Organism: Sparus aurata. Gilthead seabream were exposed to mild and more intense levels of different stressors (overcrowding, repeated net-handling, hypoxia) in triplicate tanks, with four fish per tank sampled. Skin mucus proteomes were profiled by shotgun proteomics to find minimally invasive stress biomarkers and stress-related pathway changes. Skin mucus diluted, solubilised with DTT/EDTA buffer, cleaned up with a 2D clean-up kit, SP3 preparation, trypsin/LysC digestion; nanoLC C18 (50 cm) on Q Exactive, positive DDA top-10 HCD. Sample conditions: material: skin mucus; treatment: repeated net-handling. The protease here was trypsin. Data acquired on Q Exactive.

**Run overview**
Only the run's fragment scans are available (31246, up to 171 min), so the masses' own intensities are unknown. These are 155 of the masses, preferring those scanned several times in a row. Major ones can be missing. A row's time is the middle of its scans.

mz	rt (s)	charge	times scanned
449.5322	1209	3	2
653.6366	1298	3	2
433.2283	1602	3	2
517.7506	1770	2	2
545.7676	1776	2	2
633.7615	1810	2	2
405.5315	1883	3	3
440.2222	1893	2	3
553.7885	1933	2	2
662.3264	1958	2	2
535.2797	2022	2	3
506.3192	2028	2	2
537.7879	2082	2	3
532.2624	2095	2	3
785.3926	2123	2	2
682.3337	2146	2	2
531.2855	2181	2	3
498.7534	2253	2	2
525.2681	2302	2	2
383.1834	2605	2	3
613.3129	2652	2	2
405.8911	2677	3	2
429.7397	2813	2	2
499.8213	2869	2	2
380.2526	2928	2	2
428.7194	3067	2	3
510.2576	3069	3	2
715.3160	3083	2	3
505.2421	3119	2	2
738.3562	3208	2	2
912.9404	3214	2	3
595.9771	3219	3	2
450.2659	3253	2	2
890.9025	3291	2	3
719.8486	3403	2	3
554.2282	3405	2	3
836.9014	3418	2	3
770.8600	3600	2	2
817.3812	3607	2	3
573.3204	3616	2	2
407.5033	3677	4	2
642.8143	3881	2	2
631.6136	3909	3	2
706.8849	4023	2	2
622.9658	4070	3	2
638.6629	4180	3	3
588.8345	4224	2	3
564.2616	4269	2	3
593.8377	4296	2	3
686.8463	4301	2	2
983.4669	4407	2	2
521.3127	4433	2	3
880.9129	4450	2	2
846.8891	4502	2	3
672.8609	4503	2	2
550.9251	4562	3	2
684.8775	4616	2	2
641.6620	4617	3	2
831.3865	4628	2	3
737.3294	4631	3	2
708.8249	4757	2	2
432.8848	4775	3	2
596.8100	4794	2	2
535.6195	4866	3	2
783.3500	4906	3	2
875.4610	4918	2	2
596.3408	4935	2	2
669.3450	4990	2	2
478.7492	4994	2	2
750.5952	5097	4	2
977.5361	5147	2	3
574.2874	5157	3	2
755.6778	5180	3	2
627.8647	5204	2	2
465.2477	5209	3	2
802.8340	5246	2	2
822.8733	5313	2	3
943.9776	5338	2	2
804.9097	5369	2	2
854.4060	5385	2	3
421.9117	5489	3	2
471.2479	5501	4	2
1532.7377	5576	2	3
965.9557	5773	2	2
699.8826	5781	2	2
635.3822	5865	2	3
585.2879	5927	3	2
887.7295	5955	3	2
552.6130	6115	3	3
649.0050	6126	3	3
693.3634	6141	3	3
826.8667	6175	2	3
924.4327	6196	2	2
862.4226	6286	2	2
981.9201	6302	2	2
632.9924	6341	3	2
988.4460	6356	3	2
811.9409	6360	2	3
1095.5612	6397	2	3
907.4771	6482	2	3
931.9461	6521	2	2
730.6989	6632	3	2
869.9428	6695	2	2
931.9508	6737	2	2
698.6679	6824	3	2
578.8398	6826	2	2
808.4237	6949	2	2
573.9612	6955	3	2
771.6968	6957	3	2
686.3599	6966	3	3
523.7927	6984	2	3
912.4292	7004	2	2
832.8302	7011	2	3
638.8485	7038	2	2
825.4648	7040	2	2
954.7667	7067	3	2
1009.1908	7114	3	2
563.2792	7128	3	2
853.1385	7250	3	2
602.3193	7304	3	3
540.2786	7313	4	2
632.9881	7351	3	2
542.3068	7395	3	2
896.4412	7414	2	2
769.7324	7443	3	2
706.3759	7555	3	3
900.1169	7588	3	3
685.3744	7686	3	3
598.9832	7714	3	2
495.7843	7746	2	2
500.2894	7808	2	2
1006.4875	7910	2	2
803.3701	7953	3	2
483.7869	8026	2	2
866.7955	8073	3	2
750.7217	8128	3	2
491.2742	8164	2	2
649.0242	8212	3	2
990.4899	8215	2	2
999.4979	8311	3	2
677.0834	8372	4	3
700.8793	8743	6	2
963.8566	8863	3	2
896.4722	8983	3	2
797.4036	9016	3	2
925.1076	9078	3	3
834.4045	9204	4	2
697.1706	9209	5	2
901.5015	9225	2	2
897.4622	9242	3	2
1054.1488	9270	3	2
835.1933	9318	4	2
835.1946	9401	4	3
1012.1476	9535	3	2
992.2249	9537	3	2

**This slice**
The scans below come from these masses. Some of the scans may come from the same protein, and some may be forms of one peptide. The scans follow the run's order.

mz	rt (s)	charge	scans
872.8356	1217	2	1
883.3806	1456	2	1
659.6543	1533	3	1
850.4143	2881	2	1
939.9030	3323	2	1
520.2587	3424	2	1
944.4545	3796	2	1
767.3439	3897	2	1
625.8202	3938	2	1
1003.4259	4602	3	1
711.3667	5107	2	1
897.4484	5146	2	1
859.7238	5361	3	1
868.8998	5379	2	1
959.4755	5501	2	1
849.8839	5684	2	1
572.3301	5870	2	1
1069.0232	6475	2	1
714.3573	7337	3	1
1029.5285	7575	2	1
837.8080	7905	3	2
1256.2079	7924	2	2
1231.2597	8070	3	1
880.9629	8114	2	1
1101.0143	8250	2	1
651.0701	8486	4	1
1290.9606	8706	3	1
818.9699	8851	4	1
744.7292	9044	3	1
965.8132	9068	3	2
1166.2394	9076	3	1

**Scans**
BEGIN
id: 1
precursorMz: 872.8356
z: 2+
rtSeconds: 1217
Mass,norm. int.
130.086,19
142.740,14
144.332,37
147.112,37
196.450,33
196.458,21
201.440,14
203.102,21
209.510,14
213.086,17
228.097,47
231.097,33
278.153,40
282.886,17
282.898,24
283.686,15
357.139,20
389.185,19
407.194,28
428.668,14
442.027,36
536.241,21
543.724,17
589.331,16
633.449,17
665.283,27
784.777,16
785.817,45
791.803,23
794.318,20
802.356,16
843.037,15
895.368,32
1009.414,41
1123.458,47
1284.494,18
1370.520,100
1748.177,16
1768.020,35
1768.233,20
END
Ion assignments: {"y1 +K": 147.112, "y2 +M": 278.153, "y3 +E": 407.194, "y4 +E": 536.241, "y5 +E": 665.283, "y6 +E": 794.318, "y7 +T": 895.368, "y8 +N": 1009.414, "y9 +N": 1123.458, "y11 +SC(cam)": 1370.520, "y1-17": 130.086, "y3-18": 389.185, "y13-18^2+": 791.803, "b3-18": 228.097, "b4-18": 357.139, "internal TE-28": 203.102, "internal TE-18": 213.086, "internal TE": 231.097}
Peptide: GSTESC(cam)NNTEEEEMK
Certainty: 99%
Source protein: calcium/calmodulin-dependent protein kinase (camk2g2, A0A671XRV2)

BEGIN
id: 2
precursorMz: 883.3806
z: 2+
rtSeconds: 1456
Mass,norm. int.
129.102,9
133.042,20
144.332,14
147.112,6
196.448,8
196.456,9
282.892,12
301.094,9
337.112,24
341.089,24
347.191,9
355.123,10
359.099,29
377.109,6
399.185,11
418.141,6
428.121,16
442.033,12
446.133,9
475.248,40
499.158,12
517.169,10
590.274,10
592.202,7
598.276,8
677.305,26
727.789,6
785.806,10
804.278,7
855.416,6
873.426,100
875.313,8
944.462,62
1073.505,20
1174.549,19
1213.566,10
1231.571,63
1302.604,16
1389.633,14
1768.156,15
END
Ion assignments: {"y1 +K": 147.112, "y3 +AE": 347.191, "y5 +GA": 475.248, "y6 +D": 590.274, "y7 +S": 677.305, "y9 +PV": 873.426, "y10 +A": 944.462, "y11 +E": 1073.505, "y12 +T": 1174.549, "y13 +G": 1231.571, "y14 +A": 1302.604, "y15 +S": 1389.633, "b3 +ESC(cam)": 377.109, "b6 +SAG": 592.202, "y1-18": 129.102, "y9-18": 855.416, "y13-18": 1213.566, "b3-18": 359.099, "b4-18": 446.133, "b5-18": 517.169, "b8-18": 804.278, "b9-18": 875.313, "internal TEAP": 399.185, "imm(C(cam))": 133.042}
Peptide: ESC(cam)SAGTEAPVSDGAAEK
Certainty: 99%
Source protein: Zinc finger protein 687a (ZNF687, A0A671X2G0)

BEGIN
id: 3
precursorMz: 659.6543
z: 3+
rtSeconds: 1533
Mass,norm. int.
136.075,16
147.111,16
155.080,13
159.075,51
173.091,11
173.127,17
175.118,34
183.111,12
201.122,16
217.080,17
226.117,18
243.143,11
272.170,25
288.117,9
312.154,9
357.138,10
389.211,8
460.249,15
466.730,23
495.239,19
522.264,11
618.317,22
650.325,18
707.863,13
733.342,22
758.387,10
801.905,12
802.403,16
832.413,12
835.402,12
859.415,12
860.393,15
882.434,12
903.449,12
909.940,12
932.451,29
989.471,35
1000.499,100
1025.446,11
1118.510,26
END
Ion assignments: {"y1 +R": 175.118, "y3 +VD": 389.211, "y4 +A": 460.249, "y6 +SA": 618.317, "y7 +D": 733.342, "y8 +V": 832.413, "y9 +A": 903.449, "y10 +P": 1000.499, "y14^2+": 707.863, "y15^2+ +T": 758.387, "y16^2+ +S": 801.905, "y17^2+ +D": 859.415, "y18^2+ +T": 909.940, "b2 +SA": 159.075, "b4-18": 357.138, "b18-18^2+": 835.402, "internal AT-18": 155.080, "internal AT": 173.091, "internal TD": 217.080, "internal NK": 243.143, "internal ATD": 288.117, "y16^2+ isotope": 802.403}
Peptide: SATDSTATNKPAVDSAAVDR
Certainty: 99%
Source protein: Ubiquitin carboxyl-terminal hydrolase (USP3, A0A671USK0)

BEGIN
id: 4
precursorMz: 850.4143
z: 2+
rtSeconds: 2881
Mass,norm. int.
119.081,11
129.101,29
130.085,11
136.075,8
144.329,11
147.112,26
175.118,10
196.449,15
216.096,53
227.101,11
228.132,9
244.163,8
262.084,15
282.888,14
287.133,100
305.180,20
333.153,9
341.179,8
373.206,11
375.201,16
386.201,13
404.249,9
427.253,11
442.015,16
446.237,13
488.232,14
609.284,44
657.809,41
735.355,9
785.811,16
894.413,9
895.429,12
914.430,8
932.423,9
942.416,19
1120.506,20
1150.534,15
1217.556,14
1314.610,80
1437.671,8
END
Ion assignments: {"y1 +K": 147.112, "y3 +PE": 373.206, "y8": 894.413, "y10 +PE": 1120.506, "y11 +P": 1217.556, "y11^2+": 609.284, "y12 +P": 1314.610, "y12^2+": 657.809, "b2 +TN": 216.096, "b3 +A": 287.133, "b4 +V": 386.201, "y1-18": 129.101, "y1-17": 130.085, "internal PE": 227.101, "imm(Y)": 136.075}
Peptide: TNAVPPPESYAAEPEK
Certainty: 99%
Source protein: Chromosome 1 open reading frame 52 (C1orf52, A0A671XWH7)
Probable second peptide in the scan: TC(cam)TSVAFTQTNPEDK (2+, m/z 849.89): b2 262.084, y4 488.232, y8 932.423, y10 1150.534, y13 1437.671

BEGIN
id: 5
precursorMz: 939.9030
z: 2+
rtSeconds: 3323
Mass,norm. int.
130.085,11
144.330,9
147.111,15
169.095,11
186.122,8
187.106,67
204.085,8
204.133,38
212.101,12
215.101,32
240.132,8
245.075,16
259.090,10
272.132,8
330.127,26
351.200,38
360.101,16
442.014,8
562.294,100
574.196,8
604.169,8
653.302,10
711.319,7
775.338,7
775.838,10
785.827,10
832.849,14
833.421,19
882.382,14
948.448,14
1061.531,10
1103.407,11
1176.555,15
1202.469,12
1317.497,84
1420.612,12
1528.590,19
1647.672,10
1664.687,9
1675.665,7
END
Ion assignments: no ion series assigned
Peptide: unknown

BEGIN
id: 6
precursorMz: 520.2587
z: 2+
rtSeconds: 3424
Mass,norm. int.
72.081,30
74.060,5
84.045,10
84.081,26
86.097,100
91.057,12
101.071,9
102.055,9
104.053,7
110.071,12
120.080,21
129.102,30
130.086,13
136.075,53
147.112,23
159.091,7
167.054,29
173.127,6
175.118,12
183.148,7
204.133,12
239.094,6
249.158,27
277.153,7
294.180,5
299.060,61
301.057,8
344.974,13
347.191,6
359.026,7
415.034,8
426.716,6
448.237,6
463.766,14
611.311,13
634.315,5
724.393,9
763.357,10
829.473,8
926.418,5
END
Ion assignments: {"y1 +K": 147.112, "y3 +AE": 347.191, "y4 +T": 448.237, "y5 +W": 634.315, "y6 +E": 763.357, "y7 +Y": 926.418, "b2 +LY": 277.153, "y1-18": 129.102, "y1-17": 130.086, "a2": 249.158, "imm(T)": 74.060, "imm(E-18)": 84.045, "imm(K-17)": 84.081, "imm(L/I)": 86.097, "imm(E)": 102.055, "imm(Y)": 136.075, "imm(W)": 159.091}
Peptide: LYEWTAEK
Certainty: 99%
Source protein: DNA damage-binding protein 1 (DDB1, A0A671TT62)

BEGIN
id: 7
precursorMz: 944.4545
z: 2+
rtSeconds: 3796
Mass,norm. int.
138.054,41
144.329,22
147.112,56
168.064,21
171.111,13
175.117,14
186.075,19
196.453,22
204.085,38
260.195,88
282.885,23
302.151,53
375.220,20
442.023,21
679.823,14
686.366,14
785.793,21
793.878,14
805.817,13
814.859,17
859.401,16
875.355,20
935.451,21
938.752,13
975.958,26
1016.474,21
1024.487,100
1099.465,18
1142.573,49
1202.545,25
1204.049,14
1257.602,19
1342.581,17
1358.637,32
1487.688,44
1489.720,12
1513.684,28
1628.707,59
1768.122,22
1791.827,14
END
Ion assignments: {"y1 +K": 147.112, "y2 +I": 260.195, "y3 +D": 375.220, "y6 +PVD": 686.366, "y10": 1142.573, "y11 +D": 1257.602, "y12 +T": 1358.637, "y12^2+": 679.823, "y13 +E": 1487.688, "y14^2+ +V": 793.878, "y15^2+ +M": 859.401, "b2 +IG": 171.111, "b3 +M": 302.151, "b11": 1202.545, "b14 +PVD": 1513.684, "b15 +D": 1628.707, "b15^2+": 814.859, "parent-18^2+": 935.451}
Peptide: IGMVETDGQDRPVDDIK
Certainty: 90%
Source protein: Peptidyl-prolyl cis-trans isomerase (PPIL1, A0A671XT14)

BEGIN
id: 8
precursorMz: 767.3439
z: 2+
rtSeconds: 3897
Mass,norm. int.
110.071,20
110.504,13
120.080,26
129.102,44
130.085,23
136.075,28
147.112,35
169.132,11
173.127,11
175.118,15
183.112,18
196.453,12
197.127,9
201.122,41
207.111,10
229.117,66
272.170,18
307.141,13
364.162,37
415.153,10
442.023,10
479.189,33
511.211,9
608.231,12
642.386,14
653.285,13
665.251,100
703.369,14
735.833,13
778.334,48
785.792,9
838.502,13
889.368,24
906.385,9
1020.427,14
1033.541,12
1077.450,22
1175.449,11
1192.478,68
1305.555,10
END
Ion assignments: {"y1 +K": 147.112, "y2 +C(cam)": 307.141, "y3 +G": 364.162, "y4 +D": 479.189, "y5 +E": 608.231, "y6 +G": 665.251, "y7 +L": 778.334, "y8 +Q": 906.385, "y9 +N": 1020.427, "y10 +G": 1077.450, "y11 +N(deam)": 1192.478, "y12 +L": 1305.555, "y12^2+": 653.285, "b2 +LD": 229.117, "y1-18": 129.102, "y1-17": 130.085, "y8-17": 889.368, "y11-17": 1175.449, "a2": 201.122, "internal N(deam)GNQ": 415.153}
Peptide: LDLN(deam)GNQLGEDGC(cam)K
Certainty: 99%
Source protein: Ran GTPase-activating protein 1 (RANGAP1, A0A671W4I6)

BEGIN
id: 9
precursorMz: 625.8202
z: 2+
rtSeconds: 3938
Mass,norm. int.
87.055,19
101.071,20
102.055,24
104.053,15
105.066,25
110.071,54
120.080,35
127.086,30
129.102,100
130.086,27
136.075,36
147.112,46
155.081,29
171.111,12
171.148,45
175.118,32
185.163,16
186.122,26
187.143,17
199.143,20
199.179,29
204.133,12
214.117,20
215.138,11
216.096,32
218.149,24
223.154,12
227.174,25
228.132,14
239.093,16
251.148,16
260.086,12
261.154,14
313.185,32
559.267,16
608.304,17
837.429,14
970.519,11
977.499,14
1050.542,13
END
Ion assignments: {"y1 +K": 147.112, "y2 +N": 261.154, "y5 +EAF": 608.304, "b2 +SQ": 216.096, "y1-18": 129.102, "y1-17": 130.086, "imm(N)": 87.055, "imm(Q)": 101.071, "imm(E)": 102.055, "imm(F)": 120.080}
Peptide: SQTNLVEAFNK
Certainty: 90%
Source protein: Zinc finger protein 687a (ZNF687, A0A671X2G0)

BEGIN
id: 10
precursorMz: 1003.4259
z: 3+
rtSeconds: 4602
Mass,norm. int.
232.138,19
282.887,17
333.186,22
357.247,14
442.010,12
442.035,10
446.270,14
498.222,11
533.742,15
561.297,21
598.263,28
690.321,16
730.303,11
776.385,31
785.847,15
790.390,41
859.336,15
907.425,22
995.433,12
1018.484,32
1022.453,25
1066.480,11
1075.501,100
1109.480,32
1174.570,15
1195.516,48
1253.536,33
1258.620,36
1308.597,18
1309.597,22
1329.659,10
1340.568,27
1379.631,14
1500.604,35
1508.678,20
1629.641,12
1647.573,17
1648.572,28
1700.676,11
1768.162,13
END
Ion assignments: {"y2 +GR": 232.138, "y3 +T": 333.186, "y4 +L": 446.270, "y5 +D": 561.297, "y7 +SQ": 776.385, "y8 +M": 907.425, "y9 +D": 1022.453, "y10 +S": 1109.480, "y12 +GS": 1253.536, "y13 +S": 1340.568, "y14 +C(cam)": 1500.604, "y15 +E": 1629.641, "y16 +A": 1700.676, "b10": 995.433, "b10^2+": 498.222, "b11 +A": 1066.480, "b11^2+": 533.742, "b12 +E": 1195.516, "b12^2+": 598.263, "b13 +I": 1308.597, "b14 +A": 1379.631, "b14^2+": 690.321, "b15 +E": 1508.678, "b13 isotope": 1309.597}
Peptide: VHPGTTGTEDAEIAEC(cam)SGSSDMSQDLTGR
Certainty: 90%
Source protein: poly(ADP-ribose) glycohydrolase (PARG, A0A671Y3X9)

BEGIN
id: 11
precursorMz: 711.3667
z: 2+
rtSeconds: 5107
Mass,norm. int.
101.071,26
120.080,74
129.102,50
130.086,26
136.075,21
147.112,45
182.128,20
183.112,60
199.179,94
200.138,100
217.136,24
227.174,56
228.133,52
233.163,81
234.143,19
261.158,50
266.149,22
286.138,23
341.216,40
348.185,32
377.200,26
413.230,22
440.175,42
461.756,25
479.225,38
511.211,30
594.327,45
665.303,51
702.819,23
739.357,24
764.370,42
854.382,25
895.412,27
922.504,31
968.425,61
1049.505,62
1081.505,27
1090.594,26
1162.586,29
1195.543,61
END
Ion assignments: {"y1 +K": 147.112, "y3 +TE": 377.200, "y6 +NTF": 739.357, "y7 +D": 854.382, "y8 +N": 968.425, "y9 +L": 1081.505, "y10 +N": 1195.543, "b2 +IL": 227.174, "b3 +N": 341.216, "y1-18": 129.102, "y1-17": 130.086, "a2": 199.179, "imm(F)": 120.080}
Peptide: ILNLNDNTFTEK
Certainty: 99%
Source protein: Ran GTPase-activating protein 1 (RANGAP1, A0A671W4I6)

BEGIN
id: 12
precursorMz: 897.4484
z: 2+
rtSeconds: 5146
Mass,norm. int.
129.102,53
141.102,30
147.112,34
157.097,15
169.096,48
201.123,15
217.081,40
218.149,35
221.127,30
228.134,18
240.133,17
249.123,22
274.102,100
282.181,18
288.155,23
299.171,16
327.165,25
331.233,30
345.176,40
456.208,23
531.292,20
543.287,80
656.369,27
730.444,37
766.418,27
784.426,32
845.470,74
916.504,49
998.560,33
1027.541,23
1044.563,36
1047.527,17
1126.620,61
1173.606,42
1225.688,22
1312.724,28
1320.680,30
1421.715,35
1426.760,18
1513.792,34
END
Ion assignments: {"y1 +K": 147.112, "y2 +A": 218.149, "y3 +I": 331.233, "y7": 730.444, "y8 +N(deam)": 845.470, "y9 +A": 916.504, "y10 +Q": 1044.563, "y11 +E": 1173.606, "y12 +F": 1320.680, "y13 +T": 1421.715, "b2 +TD": 217.081, "b3 +G": 274.102, "y1-18": 129.102, "y2-17": 201.123, "y10-17": 1027.541, "b5-18": 456.208, "internal GV": 157.097, "internal TF-28": 221.127, "internal TF": 249.123}
Peptide: TDGVTFEQAN(deam)GTQIIAK
Certainty: 99%
Source protein: Phospholipase A2-activating protein (PLAA, A0A671YXC1)

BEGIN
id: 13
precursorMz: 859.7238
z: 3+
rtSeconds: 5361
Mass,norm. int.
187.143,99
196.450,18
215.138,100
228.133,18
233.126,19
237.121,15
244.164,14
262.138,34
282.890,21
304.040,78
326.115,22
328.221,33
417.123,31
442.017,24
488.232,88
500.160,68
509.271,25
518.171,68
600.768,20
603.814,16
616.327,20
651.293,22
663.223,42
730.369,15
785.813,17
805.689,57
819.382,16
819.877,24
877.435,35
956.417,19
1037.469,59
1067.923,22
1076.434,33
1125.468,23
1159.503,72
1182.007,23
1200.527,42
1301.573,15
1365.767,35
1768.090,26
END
Ion assignments: {"y5": 509.271, "y22^2+": 1125.468, "y23^2+ +L": 1182.007, "b2 +TL": 215.138, "b3 +L": 328.221, "a2": 187.143}
Peptide: TLLVNNLADEGHDGSGC(cam)AEDSGFAK
Certainty: 60%
Source protein: poly(ADP-ribose) glycohydrolase (PARG, A0A671Y3X9), if the peptide is right

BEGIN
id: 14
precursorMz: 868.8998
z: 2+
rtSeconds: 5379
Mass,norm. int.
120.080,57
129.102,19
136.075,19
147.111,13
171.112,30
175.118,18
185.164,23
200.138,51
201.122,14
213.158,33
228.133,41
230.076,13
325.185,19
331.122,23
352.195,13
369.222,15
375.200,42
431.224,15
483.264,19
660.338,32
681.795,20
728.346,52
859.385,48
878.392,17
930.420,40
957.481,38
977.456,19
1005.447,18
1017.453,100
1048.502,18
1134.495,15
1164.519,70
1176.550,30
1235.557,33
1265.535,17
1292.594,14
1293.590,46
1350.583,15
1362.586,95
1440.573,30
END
Ion assignments: {"y1 +R": 175.118, "y7": 660.338, "y10 +TED": 1005.447, "y11 +E": 1134.495, "y12 +M": 1265.535, "y13 +P": 1362.586, "y13^2+": 681.795, "b2 +NL": 228.133, "b3 +F": 375.200, "a2": 200.138, "internal DGG": 230.076, "imm(F)": 120.080}
Peptide: NLFPMETEDGGGVQSR
Certainty: 90%
Source protein: poly(ADP-ribose) glycohydrolase (PARG, A0A671Y3X9)
Probable second peptide in the scan: VATNDAFSAMGGMGGPPR (2+, m/z 868.40): b2 171.112, y3 369.222, y5 483.264, y8 728.346, y9 859.385, y10 930.420, y11 1017.453, y12 1164.519, y13 1235.557, y14 1350.583

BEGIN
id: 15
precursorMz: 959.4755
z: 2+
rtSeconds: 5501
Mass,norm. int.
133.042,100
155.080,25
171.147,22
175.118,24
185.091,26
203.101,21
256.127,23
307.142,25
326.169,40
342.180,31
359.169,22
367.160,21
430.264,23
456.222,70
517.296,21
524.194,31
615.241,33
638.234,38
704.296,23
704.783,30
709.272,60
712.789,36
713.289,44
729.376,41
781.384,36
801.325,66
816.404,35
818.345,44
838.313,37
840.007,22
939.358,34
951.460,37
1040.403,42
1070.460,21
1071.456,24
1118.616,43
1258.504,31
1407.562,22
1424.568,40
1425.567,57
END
Ion assignments: {"y4": 430.264, "y5 +S": 517.296, "y8 +SPD": 816.404, "b8": 729.376, "a2": 171.147}
Peptide: VVSAASDVEMLSPDSPVSK
Certainty: 90%
Source protein: poly(ADP-ribose) glycohydrolase (PARG, A0A671Y3X9)

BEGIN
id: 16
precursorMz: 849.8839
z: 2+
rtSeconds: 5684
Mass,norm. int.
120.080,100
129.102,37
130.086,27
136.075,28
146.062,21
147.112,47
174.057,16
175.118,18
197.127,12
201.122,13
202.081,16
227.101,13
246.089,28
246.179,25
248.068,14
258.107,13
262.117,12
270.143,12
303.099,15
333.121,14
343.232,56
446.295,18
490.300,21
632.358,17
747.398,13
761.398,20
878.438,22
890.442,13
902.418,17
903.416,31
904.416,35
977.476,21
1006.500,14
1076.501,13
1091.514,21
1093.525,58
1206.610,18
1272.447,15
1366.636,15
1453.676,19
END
Ion assignments: {"y1 +K": 147.112, "y2 +V": 246.179, "y3 +P": 343.232, "y4 +F": 490.300, "y6 +EQ": 747.398, "y7 +M": 878.438, "y8 +Q": 1006.500, "y9 +S": 1093.525, "y10 +L": 1206.610, "y11 +C(cam)": 1366.636, "y12 +S": 1453.676, "b2 +MN": 246.089, "b3 +S": 333.121, "y1-18": 129.102, "y1-17": 130.086, "y9-17": 1076.501, "internal PV": 197.127, "internal LS": 201.122, "internal NS": 202.081, "internal SC(cam)": 248.068, "internal EQ": 258.107, "imm(F)": 120.080}
Peptide: MNSC(cam)LSQMEQFPVK
Certainty: 99%
Source protein: E3 ubiquitin-protein ligase (TRIP12, A0A671XKT8)

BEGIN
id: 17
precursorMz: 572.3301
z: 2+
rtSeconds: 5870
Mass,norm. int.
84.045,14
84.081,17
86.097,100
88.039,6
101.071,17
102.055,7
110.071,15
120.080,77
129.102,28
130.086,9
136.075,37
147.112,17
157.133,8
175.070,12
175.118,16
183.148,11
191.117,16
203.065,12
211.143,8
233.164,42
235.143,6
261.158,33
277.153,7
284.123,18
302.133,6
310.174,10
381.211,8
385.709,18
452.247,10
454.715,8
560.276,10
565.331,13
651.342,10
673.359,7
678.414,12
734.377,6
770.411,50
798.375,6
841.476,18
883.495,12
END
Ion assignments: {"y1 +R": 175.118, "y5": 560.276, "y6 +L": 673.359, "y7 +P": 770.411, "y7^2+": 385.709, "y8 +L": 883.495, "b2 +FI": 261.158, "a2": 233.164, "internal LP-28": 183.148, "internal LP": 211.143, "imm(L/I)": 86.097, "imm(F)": 120.080}
Peptide: FILPLSNSPR
Certainty: 99%
Source protein: poly(ADP-ribose) glycohydrolase (PARG, A0A671Y3X9)
Probable second peptide in the scan: DSVYILAAYK (2+, m/z 571.81): y1 147.112, b2 203.065, b3 302.133, y2 310.174, y3 381.211, y4 452.247, y5 565.331, y6 678.414, y7 841.476

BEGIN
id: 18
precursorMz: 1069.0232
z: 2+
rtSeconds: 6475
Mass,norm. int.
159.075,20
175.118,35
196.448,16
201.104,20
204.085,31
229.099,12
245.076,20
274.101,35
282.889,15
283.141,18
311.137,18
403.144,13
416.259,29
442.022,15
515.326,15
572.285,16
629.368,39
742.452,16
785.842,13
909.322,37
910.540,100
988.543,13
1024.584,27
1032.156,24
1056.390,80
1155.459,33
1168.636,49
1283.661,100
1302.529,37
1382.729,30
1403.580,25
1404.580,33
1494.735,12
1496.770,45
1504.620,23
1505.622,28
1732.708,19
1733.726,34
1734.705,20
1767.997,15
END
Ion assignments: {"y1 +R": 175.118, "y3 +LQ": 416.259, "y4 +V": 515.326, "y5 +N": 629.368, "y6 +L": 742.452, "y8 +PA": 910.540, "y9 +N": 1024.584, "y11 +GS": 1168.636, "y12 +D": 1283.661, "y13 +V": 1382.729, "y14 +N": 1496.770, "b2 +YF": 311.137, "a2": 283.141}
Peptide: YFNSENVDGSNPALNVLQR
Certainty: 99%
Source protein: E3 ubiquitin-protein ligase (TRIP12, A0A671XKT8)

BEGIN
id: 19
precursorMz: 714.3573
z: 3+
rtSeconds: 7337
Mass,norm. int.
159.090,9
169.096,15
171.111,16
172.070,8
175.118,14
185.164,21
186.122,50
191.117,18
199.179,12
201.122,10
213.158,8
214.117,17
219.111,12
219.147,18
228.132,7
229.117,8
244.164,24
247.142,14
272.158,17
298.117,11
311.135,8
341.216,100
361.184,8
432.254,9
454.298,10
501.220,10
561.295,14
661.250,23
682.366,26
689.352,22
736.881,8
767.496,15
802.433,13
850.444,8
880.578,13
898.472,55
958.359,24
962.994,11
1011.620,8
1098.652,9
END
Ion assignments: {"y1 +R": 175.118, "y4 +VAS": 432.254, "y5 +E": 561.295, "y6 +Q": 689.352, "y7 +L": 802.433, "b2 +LV": 213.158, "a2": 185.164}
Peptide: LVDNFQHEENLLQEVASR
Certainty: 90%
Source protein: E3 ubiquitin-protein ligase (TRIP12, A0A671XKT8)

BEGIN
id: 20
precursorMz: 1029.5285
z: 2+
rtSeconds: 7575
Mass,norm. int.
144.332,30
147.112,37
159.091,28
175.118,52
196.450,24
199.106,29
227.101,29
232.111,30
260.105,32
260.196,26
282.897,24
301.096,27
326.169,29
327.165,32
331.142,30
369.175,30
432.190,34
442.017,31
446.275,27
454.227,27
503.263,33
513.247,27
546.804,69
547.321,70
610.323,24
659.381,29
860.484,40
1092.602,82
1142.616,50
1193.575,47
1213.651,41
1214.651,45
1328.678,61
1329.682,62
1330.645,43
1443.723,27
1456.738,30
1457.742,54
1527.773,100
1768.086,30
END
Ion assignments: {"y1 +K": 147.112, "y2 +L": 260.196, "y3 +W": 446.275, "y4 +T": 547.321, "y7 +AEI": 860.484, "y10 +NPA": 1142.616, "y11 +A": 1213.651, "y12 +D": 1328.678, "y13 +Q": 1456.738, "y14 +A": 1527.773, "b4": 432.190, "b5-18": 513.247, "internal C(cam)VA": 331.142, "internal PAAE": 369.175, "imm(W)": 159.091, "y11 isotope": 1214.651, "y12 isotope": 1329.682}
Peptide: LGTC(cam)VAQDANPAAEITWLK
Certainty: 90%
Source protein: Activated leukocyte cell adhesion molecule b (LOC115571409, A0A671Y5H5)

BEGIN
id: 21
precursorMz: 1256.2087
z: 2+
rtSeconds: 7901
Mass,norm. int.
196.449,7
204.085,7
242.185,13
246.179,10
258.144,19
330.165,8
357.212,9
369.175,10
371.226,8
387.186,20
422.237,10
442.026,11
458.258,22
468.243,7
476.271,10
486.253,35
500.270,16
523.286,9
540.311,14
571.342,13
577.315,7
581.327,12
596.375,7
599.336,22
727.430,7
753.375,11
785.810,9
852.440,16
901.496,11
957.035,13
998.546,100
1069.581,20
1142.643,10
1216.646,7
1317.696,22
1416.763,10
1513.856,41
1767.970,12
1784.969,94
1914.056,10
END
Ion assignments: {"y2 +VK": 246.179, "y4 +TE": 476.271, "y5 +T": 577.315, "y8 +PNL": 901.496, "y9 +P": 998.546, "y10 +A": 1069.581, "y11 +F": 1216.646, "y12 +T": 1317.696, "y13 +V": 1416.763, "y17": 1784.969, "y18^2+ +K": 957.035, "b3 +VET": 330.165, "b4 +G": 387.186, "b5 +V": 486.253, "b6 +L": 599.336, "b7 +K": 727.430, "b15": 1513.856, "y3-18": 357.212, "y4-18": 458.258, "b4-18": 369.175, "b5-18": 468.243, "b6-18": 581.327, "a6": 571.342, "internal LK": 242.185, "internal TGV": 258.144, "internal TGVL": 371.226, "internal PPNL": 422.237, "internal PPNLT": 523.286}
Peptide: VETGVLKPGTLVTFAPPNLTTEVK
Certainty: 99%
Source protein: Elongation factor 1-alpha (LOC115578801, A0A671YTW0)

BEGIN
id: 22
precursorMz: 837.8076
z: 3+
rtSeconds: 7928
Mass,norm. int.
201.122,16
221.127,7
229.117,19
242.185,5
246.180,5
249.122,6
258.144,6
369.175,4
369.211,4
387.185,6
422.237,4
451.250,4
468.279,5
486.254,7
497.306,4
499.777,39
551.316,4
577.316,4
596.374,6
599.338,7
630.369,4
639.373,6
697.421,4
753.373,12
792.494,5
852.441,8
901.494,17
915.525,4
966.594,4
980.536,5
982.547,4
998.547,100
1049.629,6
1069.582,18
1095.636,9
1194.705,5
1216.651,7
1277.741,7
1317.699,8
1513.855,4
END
Same neutral mass as scan 21, in a different charge state and at about the same time. The peaks in common include that scan's b15, y2, y5, y8, y9, y10, y11 and y12.
Ion assignments: {"y2 +VK": 246.180, "y5 +TTE": 577.316, "y8 +PNL": 901.494, "y8^2+": 451.250, "y9 +P": 998.547, "y9^2+": 499.777, "y10 +A": 1069.582, "y11 +F": 1216.651, "y12 +T": 1317.699, "b2 +VE": 229.117, "b4 +TG": 387.185, "b5 +V": 486.254, "b6 +L": 599.338, "b10": 982.547, "b11 +L": 1095.636, "b12 +V": 1194.705, "b15 +TFA": 1513.855, "y9-18": 980.536, "b4-18": 369.175, "b13-18": 1277.741, "b13-18^2+": 639.373, "a2": 201.122, "internal TF-28": 221.127, "internal LK": 242.185, "internal TF": 249.122, "internal TGV": 258.144, "internal PGTL": 369.211, "internal PPNL": 422.237, "internal PGTLV": 468.279}
Peptide: VETGVLKPGTLVTFAPPNLTTEVK
Certainty: 99%
Source protein: Elongation factor 1-alpha (LOC115578801, A0A671YTW0)

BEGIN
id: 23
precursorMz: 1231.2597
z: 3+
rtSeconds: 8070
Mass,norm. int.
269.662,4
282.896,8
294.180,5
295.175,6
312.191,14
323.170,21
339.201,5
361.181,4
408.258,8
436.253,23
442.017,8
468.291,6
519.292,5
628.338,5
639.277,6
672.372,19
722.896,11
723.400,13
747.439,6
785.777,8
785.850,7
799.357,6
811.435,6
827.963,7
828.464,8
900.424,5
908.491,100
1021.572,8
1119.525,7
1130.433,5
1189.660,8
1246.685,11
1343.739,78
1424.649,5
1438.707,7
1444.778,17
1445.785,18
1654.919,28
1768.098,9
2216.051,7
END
Ion assignments: {"y4": 468.291, "y8": 811.435, "y9 +P": 908.491, "y10 +I": 1021.572, "y12 +PA": 1189.660, "y13 +G": 1246.685, "y14 +P": 1343.739, "y14^2+": 672.372, "y15 +T": 1444.778, "y15^2+": 722.896, "y17 +PI": 1654.919, "y17^2+": 827.963, "b8": 799.357, "b6-18": 639.277, "internal PVP": 294.180, "internal PIT": 312.191, "internal PGPA": 323.170, "internal QPI": 339.201, "internal PGPAI": 436.253, "y15^2+ isotope": 723.400, "y17^2+ isotope": 828.464, "y15 isotope": 1445.785}
Peptide: GSYSYVAAGSSGNDYDLMAQPITPGPAIPGASQPVPR
Certainty: 90%
Source protein: Lysine-specific histone demethylase (KDM1A, A0A671V9X6)

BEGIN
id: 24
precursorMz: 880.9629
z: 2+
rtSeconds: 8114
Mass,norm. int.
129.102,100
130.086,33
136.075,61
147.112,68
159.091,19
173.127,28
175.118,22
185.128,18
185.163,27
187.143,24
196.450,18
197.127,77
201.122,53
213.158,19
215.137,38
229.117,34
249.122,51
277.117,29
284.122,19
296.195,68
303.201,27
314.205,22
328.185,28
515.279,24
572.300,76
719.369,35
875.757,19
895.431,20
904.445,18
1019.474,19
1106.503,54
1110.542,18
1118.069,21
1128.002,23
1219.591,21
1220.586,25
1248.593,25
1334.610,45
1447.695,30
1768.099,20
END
Ion assignments: {"y1 +K": 147.112, "y3 +GV": 303.201, "y5 +PD": 515.279, "y6 +G": 572.300, "y7 +F": 719.369, "y9 +NA": 904.445, "y10 +D": 1019.474, "y11 +S": 1106.503, "y12 +L": 1219.591, "y13 +D": 1334.610, "y14 +L": 1447.695, "b2 +LT": 215.137, "b3 +V": 314.205, "y1-18": 129.102, "y1-17": 130.086, "b2-18": 197.127, "b3-18": 296.195, "a2": 187.143, "internal TV-28": 173.127, "internal VL-28": 185.163, "internal TV": 201.122, "internal VL": 213.158, "internal LD": 229.117, "internal VLD": 328.185, "y12 isotope": 1220.586}
Peptide: LTVLDLSDNAFGPDGVK
Certainty: 90%
Source protein: Ran GTPase-activating protein 1 (RANGAP1, A0A671W4I6)

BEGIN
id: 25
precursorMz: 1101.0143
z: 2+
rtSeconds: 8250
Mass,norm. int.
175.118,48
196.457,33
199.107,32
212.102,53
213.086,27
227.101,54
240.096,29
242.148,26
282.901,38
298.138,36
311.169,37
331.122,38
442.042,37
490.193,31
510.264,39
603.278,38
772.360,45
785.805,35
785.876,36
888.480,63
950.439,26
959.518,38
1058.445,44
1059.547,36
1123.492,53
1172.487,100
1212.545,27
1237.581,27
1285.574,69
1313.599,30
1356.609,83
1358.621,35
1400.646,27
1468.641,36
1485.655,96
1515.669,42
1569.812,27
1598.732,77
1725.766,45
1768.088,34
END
Ion assignments: {"y1 +R": 175.118, "y4 +AYT": 510.264, "y6 +FD": 772.360, "y9 +NGD": 1058.445, "y10 +N": 1172.487, "y11 +I": 1285.574, "y12 +A": 1356.609, "y13 +E": 1485.655, "y14 +I": 1598.732, "b4": 490.193, "b5 +L": 603.278, "internal QL": 242.148}
Peptide: MTEQLIEAINNGDFDAYTR
Certainty: 99%
Source protein: calcium/calmodulin-dependent protein kinase (camk2g2, A0A671XRV2)

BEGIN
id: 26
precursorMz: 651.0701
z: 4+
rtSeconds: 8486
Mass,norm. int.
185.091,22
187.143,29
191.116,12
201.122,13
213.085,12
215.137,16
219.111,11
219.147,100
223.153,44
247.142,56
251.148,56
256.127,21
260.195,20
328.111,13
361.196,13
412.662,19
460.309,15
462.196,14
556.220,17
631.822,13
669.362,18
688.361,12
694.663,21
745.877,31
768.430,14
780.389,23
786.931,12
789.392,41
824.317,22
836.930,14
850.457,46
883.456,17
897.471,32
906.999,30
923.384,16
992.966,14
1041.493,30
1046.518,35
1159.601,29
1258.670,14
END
Ion assignments: {"y6": 669.362, "y7 +V": 768.430, "y8 +D": 883.456, "y9 +Y": 1046.518, "y10 +I": 1159.601, "y11 +V": 1258.670, "y17^2+": 992.966, "y18^2+ +P": 1041.493, "y18^3+": 694.663, "b2 +VF": 247.142, "y2-17": 201.122, "a2": 219.147, "internal PDD": 328.111, "internal PDDLD": 556.220}
Peptide: VFATTPDDLDMHVIYDVSHNIAK
Certainty: 90%
Source protein: RNA-splicing ligase RtcB homolog (RTCB, A0A671WMT3)

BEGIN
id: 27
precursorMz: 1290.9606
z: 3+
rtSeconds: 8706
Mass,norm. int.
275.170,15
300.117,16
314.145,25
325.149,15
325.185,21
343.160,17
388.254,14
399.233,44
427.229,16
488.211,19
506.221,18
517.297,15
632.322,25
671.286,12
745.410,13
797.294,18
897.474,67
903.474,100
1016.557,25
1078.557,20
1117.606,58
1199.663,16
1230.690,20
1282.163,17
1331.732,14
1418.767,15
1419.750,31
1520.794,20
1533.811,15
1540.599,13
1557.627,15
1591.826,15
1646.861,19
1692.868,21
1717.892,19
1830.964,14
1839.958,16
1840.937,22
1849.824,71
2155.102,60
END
Ion assignments: {"y2 +QK": 275.170, "y3 +I": 388.254, "y4 +E": 517.297, "y5 +D": 632.322, "y6 +I": 745.410, "y8 +GT": 903.474, "y9 +I": 1016.557, "y10 +T": 1117.606, "y11 +L": 1230.690, "y12 +T": 1331.732, "y13 +S": 1418.767, "y15 +NN": 1646.861, "y16 +A": 1717.892, "y17 +L": 1830.964, "b3 +EVN": 343.160, "b4 +Y": 506.221, "b6 +MC(cam)": 797.294, "b13": 1557.627, "b3-18": 325.149, "b4-18": 488.211, "b13-17": 1540.599, "internal PDS": 300.117, "internal PLN": 325.185}
Peptide: EVNYMC(cam)PLNSEGYPDSLALANNSTLTIGTIDEIQK
Certainty: 90%
Source protein: DNA damage-binding protein 1 (DDB1, A0A671TT62)

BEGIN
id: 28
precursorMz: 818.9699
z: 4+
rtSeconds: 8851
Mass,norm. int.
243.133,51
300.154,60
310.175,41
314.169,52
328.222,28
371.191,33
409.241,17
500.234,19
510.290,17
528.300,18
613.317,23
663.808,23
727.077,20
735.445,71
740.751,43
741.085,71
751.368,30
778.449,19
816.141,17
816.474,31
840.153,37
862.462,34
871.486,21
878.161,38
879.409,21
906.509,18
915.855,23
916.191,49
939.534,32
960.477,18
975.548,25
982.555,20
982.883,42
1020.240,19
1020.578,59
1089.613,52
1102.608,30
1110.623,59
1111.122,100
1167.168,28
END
Ion assignments: {"y2 +YK": 310.175, "y3 +V": 409.241, "y7": 862.462, "y8 +L": 975.548, "y12^2+": 735.445, "y19^2+": 1110.623, "y19^3+": 740.751, "y20^2+ +L": 1167.168, "y20^3+": 778.449, "y21^3+ +I": 816.141, "y23^3+ +DA": 878.161, "y24^3+ +L": 915.855, "y25^3+ +A": 939.534, "y26^3+ +E": 982.555, "y27^3+ +L": 1020.240, "b3 +TLL": 328.222, "b5 +EA": 528.300, "b5-18": 510.290, "internal ALD": 300.154, "internal LEA": 314.169, "internal ALDA": 371.191, "y19^3+ isotope": 741.085, "y21^3+ isotope": 816.474, "y24^3+ isotope": 916.191, "y26^3+ isotope": 982.883, "y27^3+ isotope": 1020.578, "y19^2+ isotope": 1111.122}
Peptide: TLLEALDAILPPSRPTDKPLRLPLQDVYK
Certainty: 90%
Source protein: Elongation factor 1-alpha (LOC115578801, A0A671YTW0)

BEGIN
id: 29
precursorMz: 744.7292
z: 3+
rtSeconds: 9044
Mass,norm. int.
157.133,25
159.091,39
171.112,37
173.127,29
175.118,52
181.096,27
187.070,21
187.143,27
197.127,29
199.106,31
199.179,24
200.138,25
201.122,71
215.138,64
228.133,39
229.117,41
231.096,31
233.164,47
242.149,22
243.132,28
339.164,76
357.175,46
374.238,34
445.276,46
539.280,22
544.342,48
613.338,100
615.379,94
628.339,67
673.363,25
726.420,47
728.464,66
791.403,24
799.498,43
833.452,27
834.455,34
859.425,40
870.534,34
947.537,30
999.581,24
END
Ion assignments: {"y4": 374.238, "y5 +A": 445.276, "y6 +V": 544.342, "y7 +A": 615.379, "y8 +L": 728.464, "y9 +A": 799.498, "y10 +A": 870.534, "y11 +E": 999.581, "b2 +EL": 243.132, "b3 +N": 357.175, "b3-18": 339.164, "b5-18": 539.280, "a2": 215.138, "internal VAG": 228.133, "internal AVA": 242.149}
Peptide: ELNLSFGEITEEAALAVAGAVK
Certainty: 90%
Source protein: Ran GTPase-activating protein 1 (RANGAP1, A0A671W4I6)

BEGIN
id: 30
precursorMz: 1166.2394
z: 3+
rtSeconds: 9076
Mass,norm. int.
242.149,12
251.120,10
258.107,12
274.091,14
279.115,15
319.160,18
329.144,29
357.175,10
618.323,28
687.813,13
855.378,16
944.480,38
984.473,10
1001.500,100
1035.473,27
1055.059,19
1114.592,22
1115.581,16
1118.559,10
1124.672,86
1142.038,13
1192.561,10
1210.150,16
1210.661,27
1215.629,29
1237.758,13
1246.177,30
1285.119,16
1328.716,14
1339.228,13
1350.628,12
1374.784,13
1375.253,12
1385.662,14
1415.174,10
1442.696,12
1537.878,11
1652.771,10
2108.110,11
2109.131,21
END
Ion assignments: {"y3 +DGK": 319.160, "y5 +WL": 618.323, "y8 +PTQ": 944.480, "y9 +G": 1001.500, "y10 +L": 1114.592, "y11 +T": 1215.629, "y12 +L": 1328.716, "b12": 1118.559, "y9-17": 984.473, "internal AGI": 242.149}
Peptide: FTGAGILAMANAGPDTNGSQFFLTLGPTQWLDGK
Certainty: 60%
Source protein: Peptidyl-prolyl cis-trans isomerase (PPIL1, A0A671XT14), if the peptide is right
Probable second peptide in the scan: MFLQEVASVAPTLPFYYYHIPAVTGVNVLVR (3+, m/z 1165.62): b2 279.115, y11 1124.672, y12 1237.758, y14 1537.878, y18 2108.110

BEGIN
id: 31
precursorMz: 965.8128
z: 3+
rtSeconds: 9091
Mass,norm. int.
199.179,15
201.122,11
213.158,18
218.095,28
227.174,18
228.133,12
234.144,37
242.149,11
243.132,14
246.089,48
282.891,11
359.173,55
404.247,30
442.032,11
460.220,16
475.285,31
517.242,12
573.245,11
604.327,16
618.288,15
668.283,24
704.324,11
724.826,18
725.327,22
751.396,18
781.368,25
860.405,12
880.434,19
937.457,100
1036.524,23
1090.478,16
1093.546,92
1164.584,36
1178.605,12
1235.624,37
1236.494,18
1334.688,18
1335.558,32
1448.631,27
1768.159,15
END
Ion assignments: {"y2 +SK": 234.144, "y4 +GI": 404.247, "y5 +A": 475.285, "y6 +E": 604.327, "y7 +F": 751.396, "y8 +E": 880.434, "y9 +G": 937.457, "y10 +V": 1036.524, "y11 +G": 1093.546, "y12 +A": 1164.584, "y13 +A": 1235.624, "y14 +V": 1334.688, "b2 +NM": 246.089, "b3 +I": 359.173, "b4 +T": 460.220, "b5 +G": 517.242, "b6 +T": 618.288, "b12": 1236.494, "b13 +V": 1335.558, "b14 +L": 1448.631, "a2": 218.095, "internal LI-28": 199.179, "internal IS": 201.122, "internal VL": 213.158, "internal LI": 227.174, "internal AGV": 228.133, "internal VAA": 242.149}
Peptide: NMITGTSQADC(cam)GVLIVAAGVGEFEAGISK
Certainty: 99%
Source protein: Elongation factor 1-alpha (LOC115578801, A0A671YTW0)

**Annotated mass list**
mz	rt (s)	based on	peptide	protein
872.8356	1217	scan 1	GSTESC(cam)NNTEEEEMK	camk2g2
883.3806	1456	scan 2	ESC(cam)SAGTEAPVSDGAAEK	ZNF687
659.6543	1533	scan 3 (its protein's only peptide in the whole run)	SATDSTATNKPAVDSAAVDR	USP3 (rests on one peptide)
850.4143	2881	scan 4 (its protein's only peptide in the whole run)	TNAVPPPESYAAEPEK	C1orf52 (rests on one peptide)
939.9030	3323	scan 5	no label	-
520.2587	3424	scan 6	LYEWTAEK	DDB1
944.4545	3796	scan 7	IGMVETDGQDRPVDDIK	PPIL1
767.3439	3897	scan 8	LDLN(deam)GNQLGEDGC(cam)K	RANGAP1
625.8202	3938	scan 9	SQTNLVEAFNK	ZNF687
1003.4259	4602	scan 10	VHPGTTGTEDAEIAEC(cam)SGSSDMSQDLTGR	PARG
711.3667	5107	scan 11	ILNLNDNTFTEK	RANGAP1
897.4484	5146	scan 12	TDGVTFEQAN(deam)GTQIIAK	PLAA
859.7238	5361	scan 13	TLLVNNLADEGHDGSGC(cam)AEDSGFAK (uncertain)	PARG, if the peptide is right
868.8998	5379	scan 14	NLFPMETEDGGGVQSR	PARG
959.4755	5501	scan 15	VVSAASDVEMLSPDSPVSK	PARG
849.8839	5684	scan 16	MNSC(cam)LSQMEQFPVK	TRIP12
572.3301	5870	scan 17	FILPLSNSPR	PARG
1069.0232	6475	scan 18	YFNSENVDGSNPALNVLQR	TRIP12
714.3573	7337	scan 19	LVDNFQHEENLLQEVASR	TRIP12
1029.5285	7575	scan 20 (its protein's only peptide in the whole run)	LGTC(cam)VAQDANPAAEITWLK	Activated leukocyte cell adhesion molecule b (A0A671Y5H5) (rests on one peptide)
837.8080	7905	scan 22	VETGVLKPGTLVTFAPPNLTTEVK	Elongation factor 1-alpha (A0A671YTW0)
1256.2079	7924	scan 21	VETGVLKPGTLVTFAPPNLTTEVK	Elongation factor 1-alpha (A0A671YTW0)
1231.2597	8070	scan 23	GSYSYVAAGSSGNDYDLMAQPITPGPAIPGASQPVPR	KDM1A
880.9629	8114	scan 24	LTVLDLSDNAFGPDGVK	RANGAP1
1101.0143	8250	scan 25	MTEQLIEAINNGDFDAYTR	camk2g2
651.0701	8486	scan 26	VFATTPDDLDMHVIYDVSHNIAK	RTCB
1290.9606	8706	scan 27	EVNYMC(cam)PLNSEGYPDSLALANNSTLTIGTIDEIQK	DDB1
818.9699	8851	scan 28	TLLEALDAILPPSRPTDKPLRLPLQDVYK	Elongation factor 1-alpha (A0A671YTW0)
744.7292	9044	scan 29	ELNLSFGEITEEAALAVAGAVK	RANGAP1
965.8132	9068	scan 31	NMITGTSQADC(cam)GVLIVAAGVGEFEAGISK	Elongation factor 1-alpha (A0A671YTW0)
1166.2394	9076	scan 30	FTGAGILAMANAGPDTNGSQFFLTLGPTQWLDGK (uncertain)	PPIL1, if the peptide is right

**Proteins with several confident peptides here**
- Scans 1 and 25: 2 peptides of calcium/calmodulin-dependent protein kinase (camk2g2, A0A671XRV2). These scans cover residues 392-406 and 461-479 of its 586 residues.
- Scans 2 and 9: 2 peptides of Zinc finger protein 687a (ZNF687, A0A671X2G0). These scans cover residues 429-446 and 603-613 of its 1316 residues.
- Scans 6 and 27: 2 peptides of DNA damage-binding protein 1 (DDB1, A0A671TT62). These scans cover residues 675-709 and 890-897 of its 1140 residues.
- Scans 8, 11, 24 and 29: 4 peptides of Ran GTPase-activating protein 1 (RANGAP1, A0A671W4I6). These scans cover residues 114-130, 240-251, 297-318 and 326-339 of its 548 residues.
- Scans 10, 14, 15 and 17: 4 peptides of poly(ADP-ribose) glycohydrolase (PARG, A0A671Y3X9). These scans cover residues 121-130, 132-150, 198-226 and 312-327 of its 776 residues. Scan 13 may belong here too.
- Scans 16, 18 and 19: 3 peptides of E3 ubiquitin-protein ligase (TRIP12, A0A671XKT8). These scans cover residues 673-690, 1186-1204 and 1304-1317 of its 2069 residues.
- Scans 21, 22, 28 and 31: 3 peptides of Elongation factor 1-alpha (LOC115578801, A0A671YTW0). These scans cover residues 101-129, 227-255 and 267-290 of its 462 residues.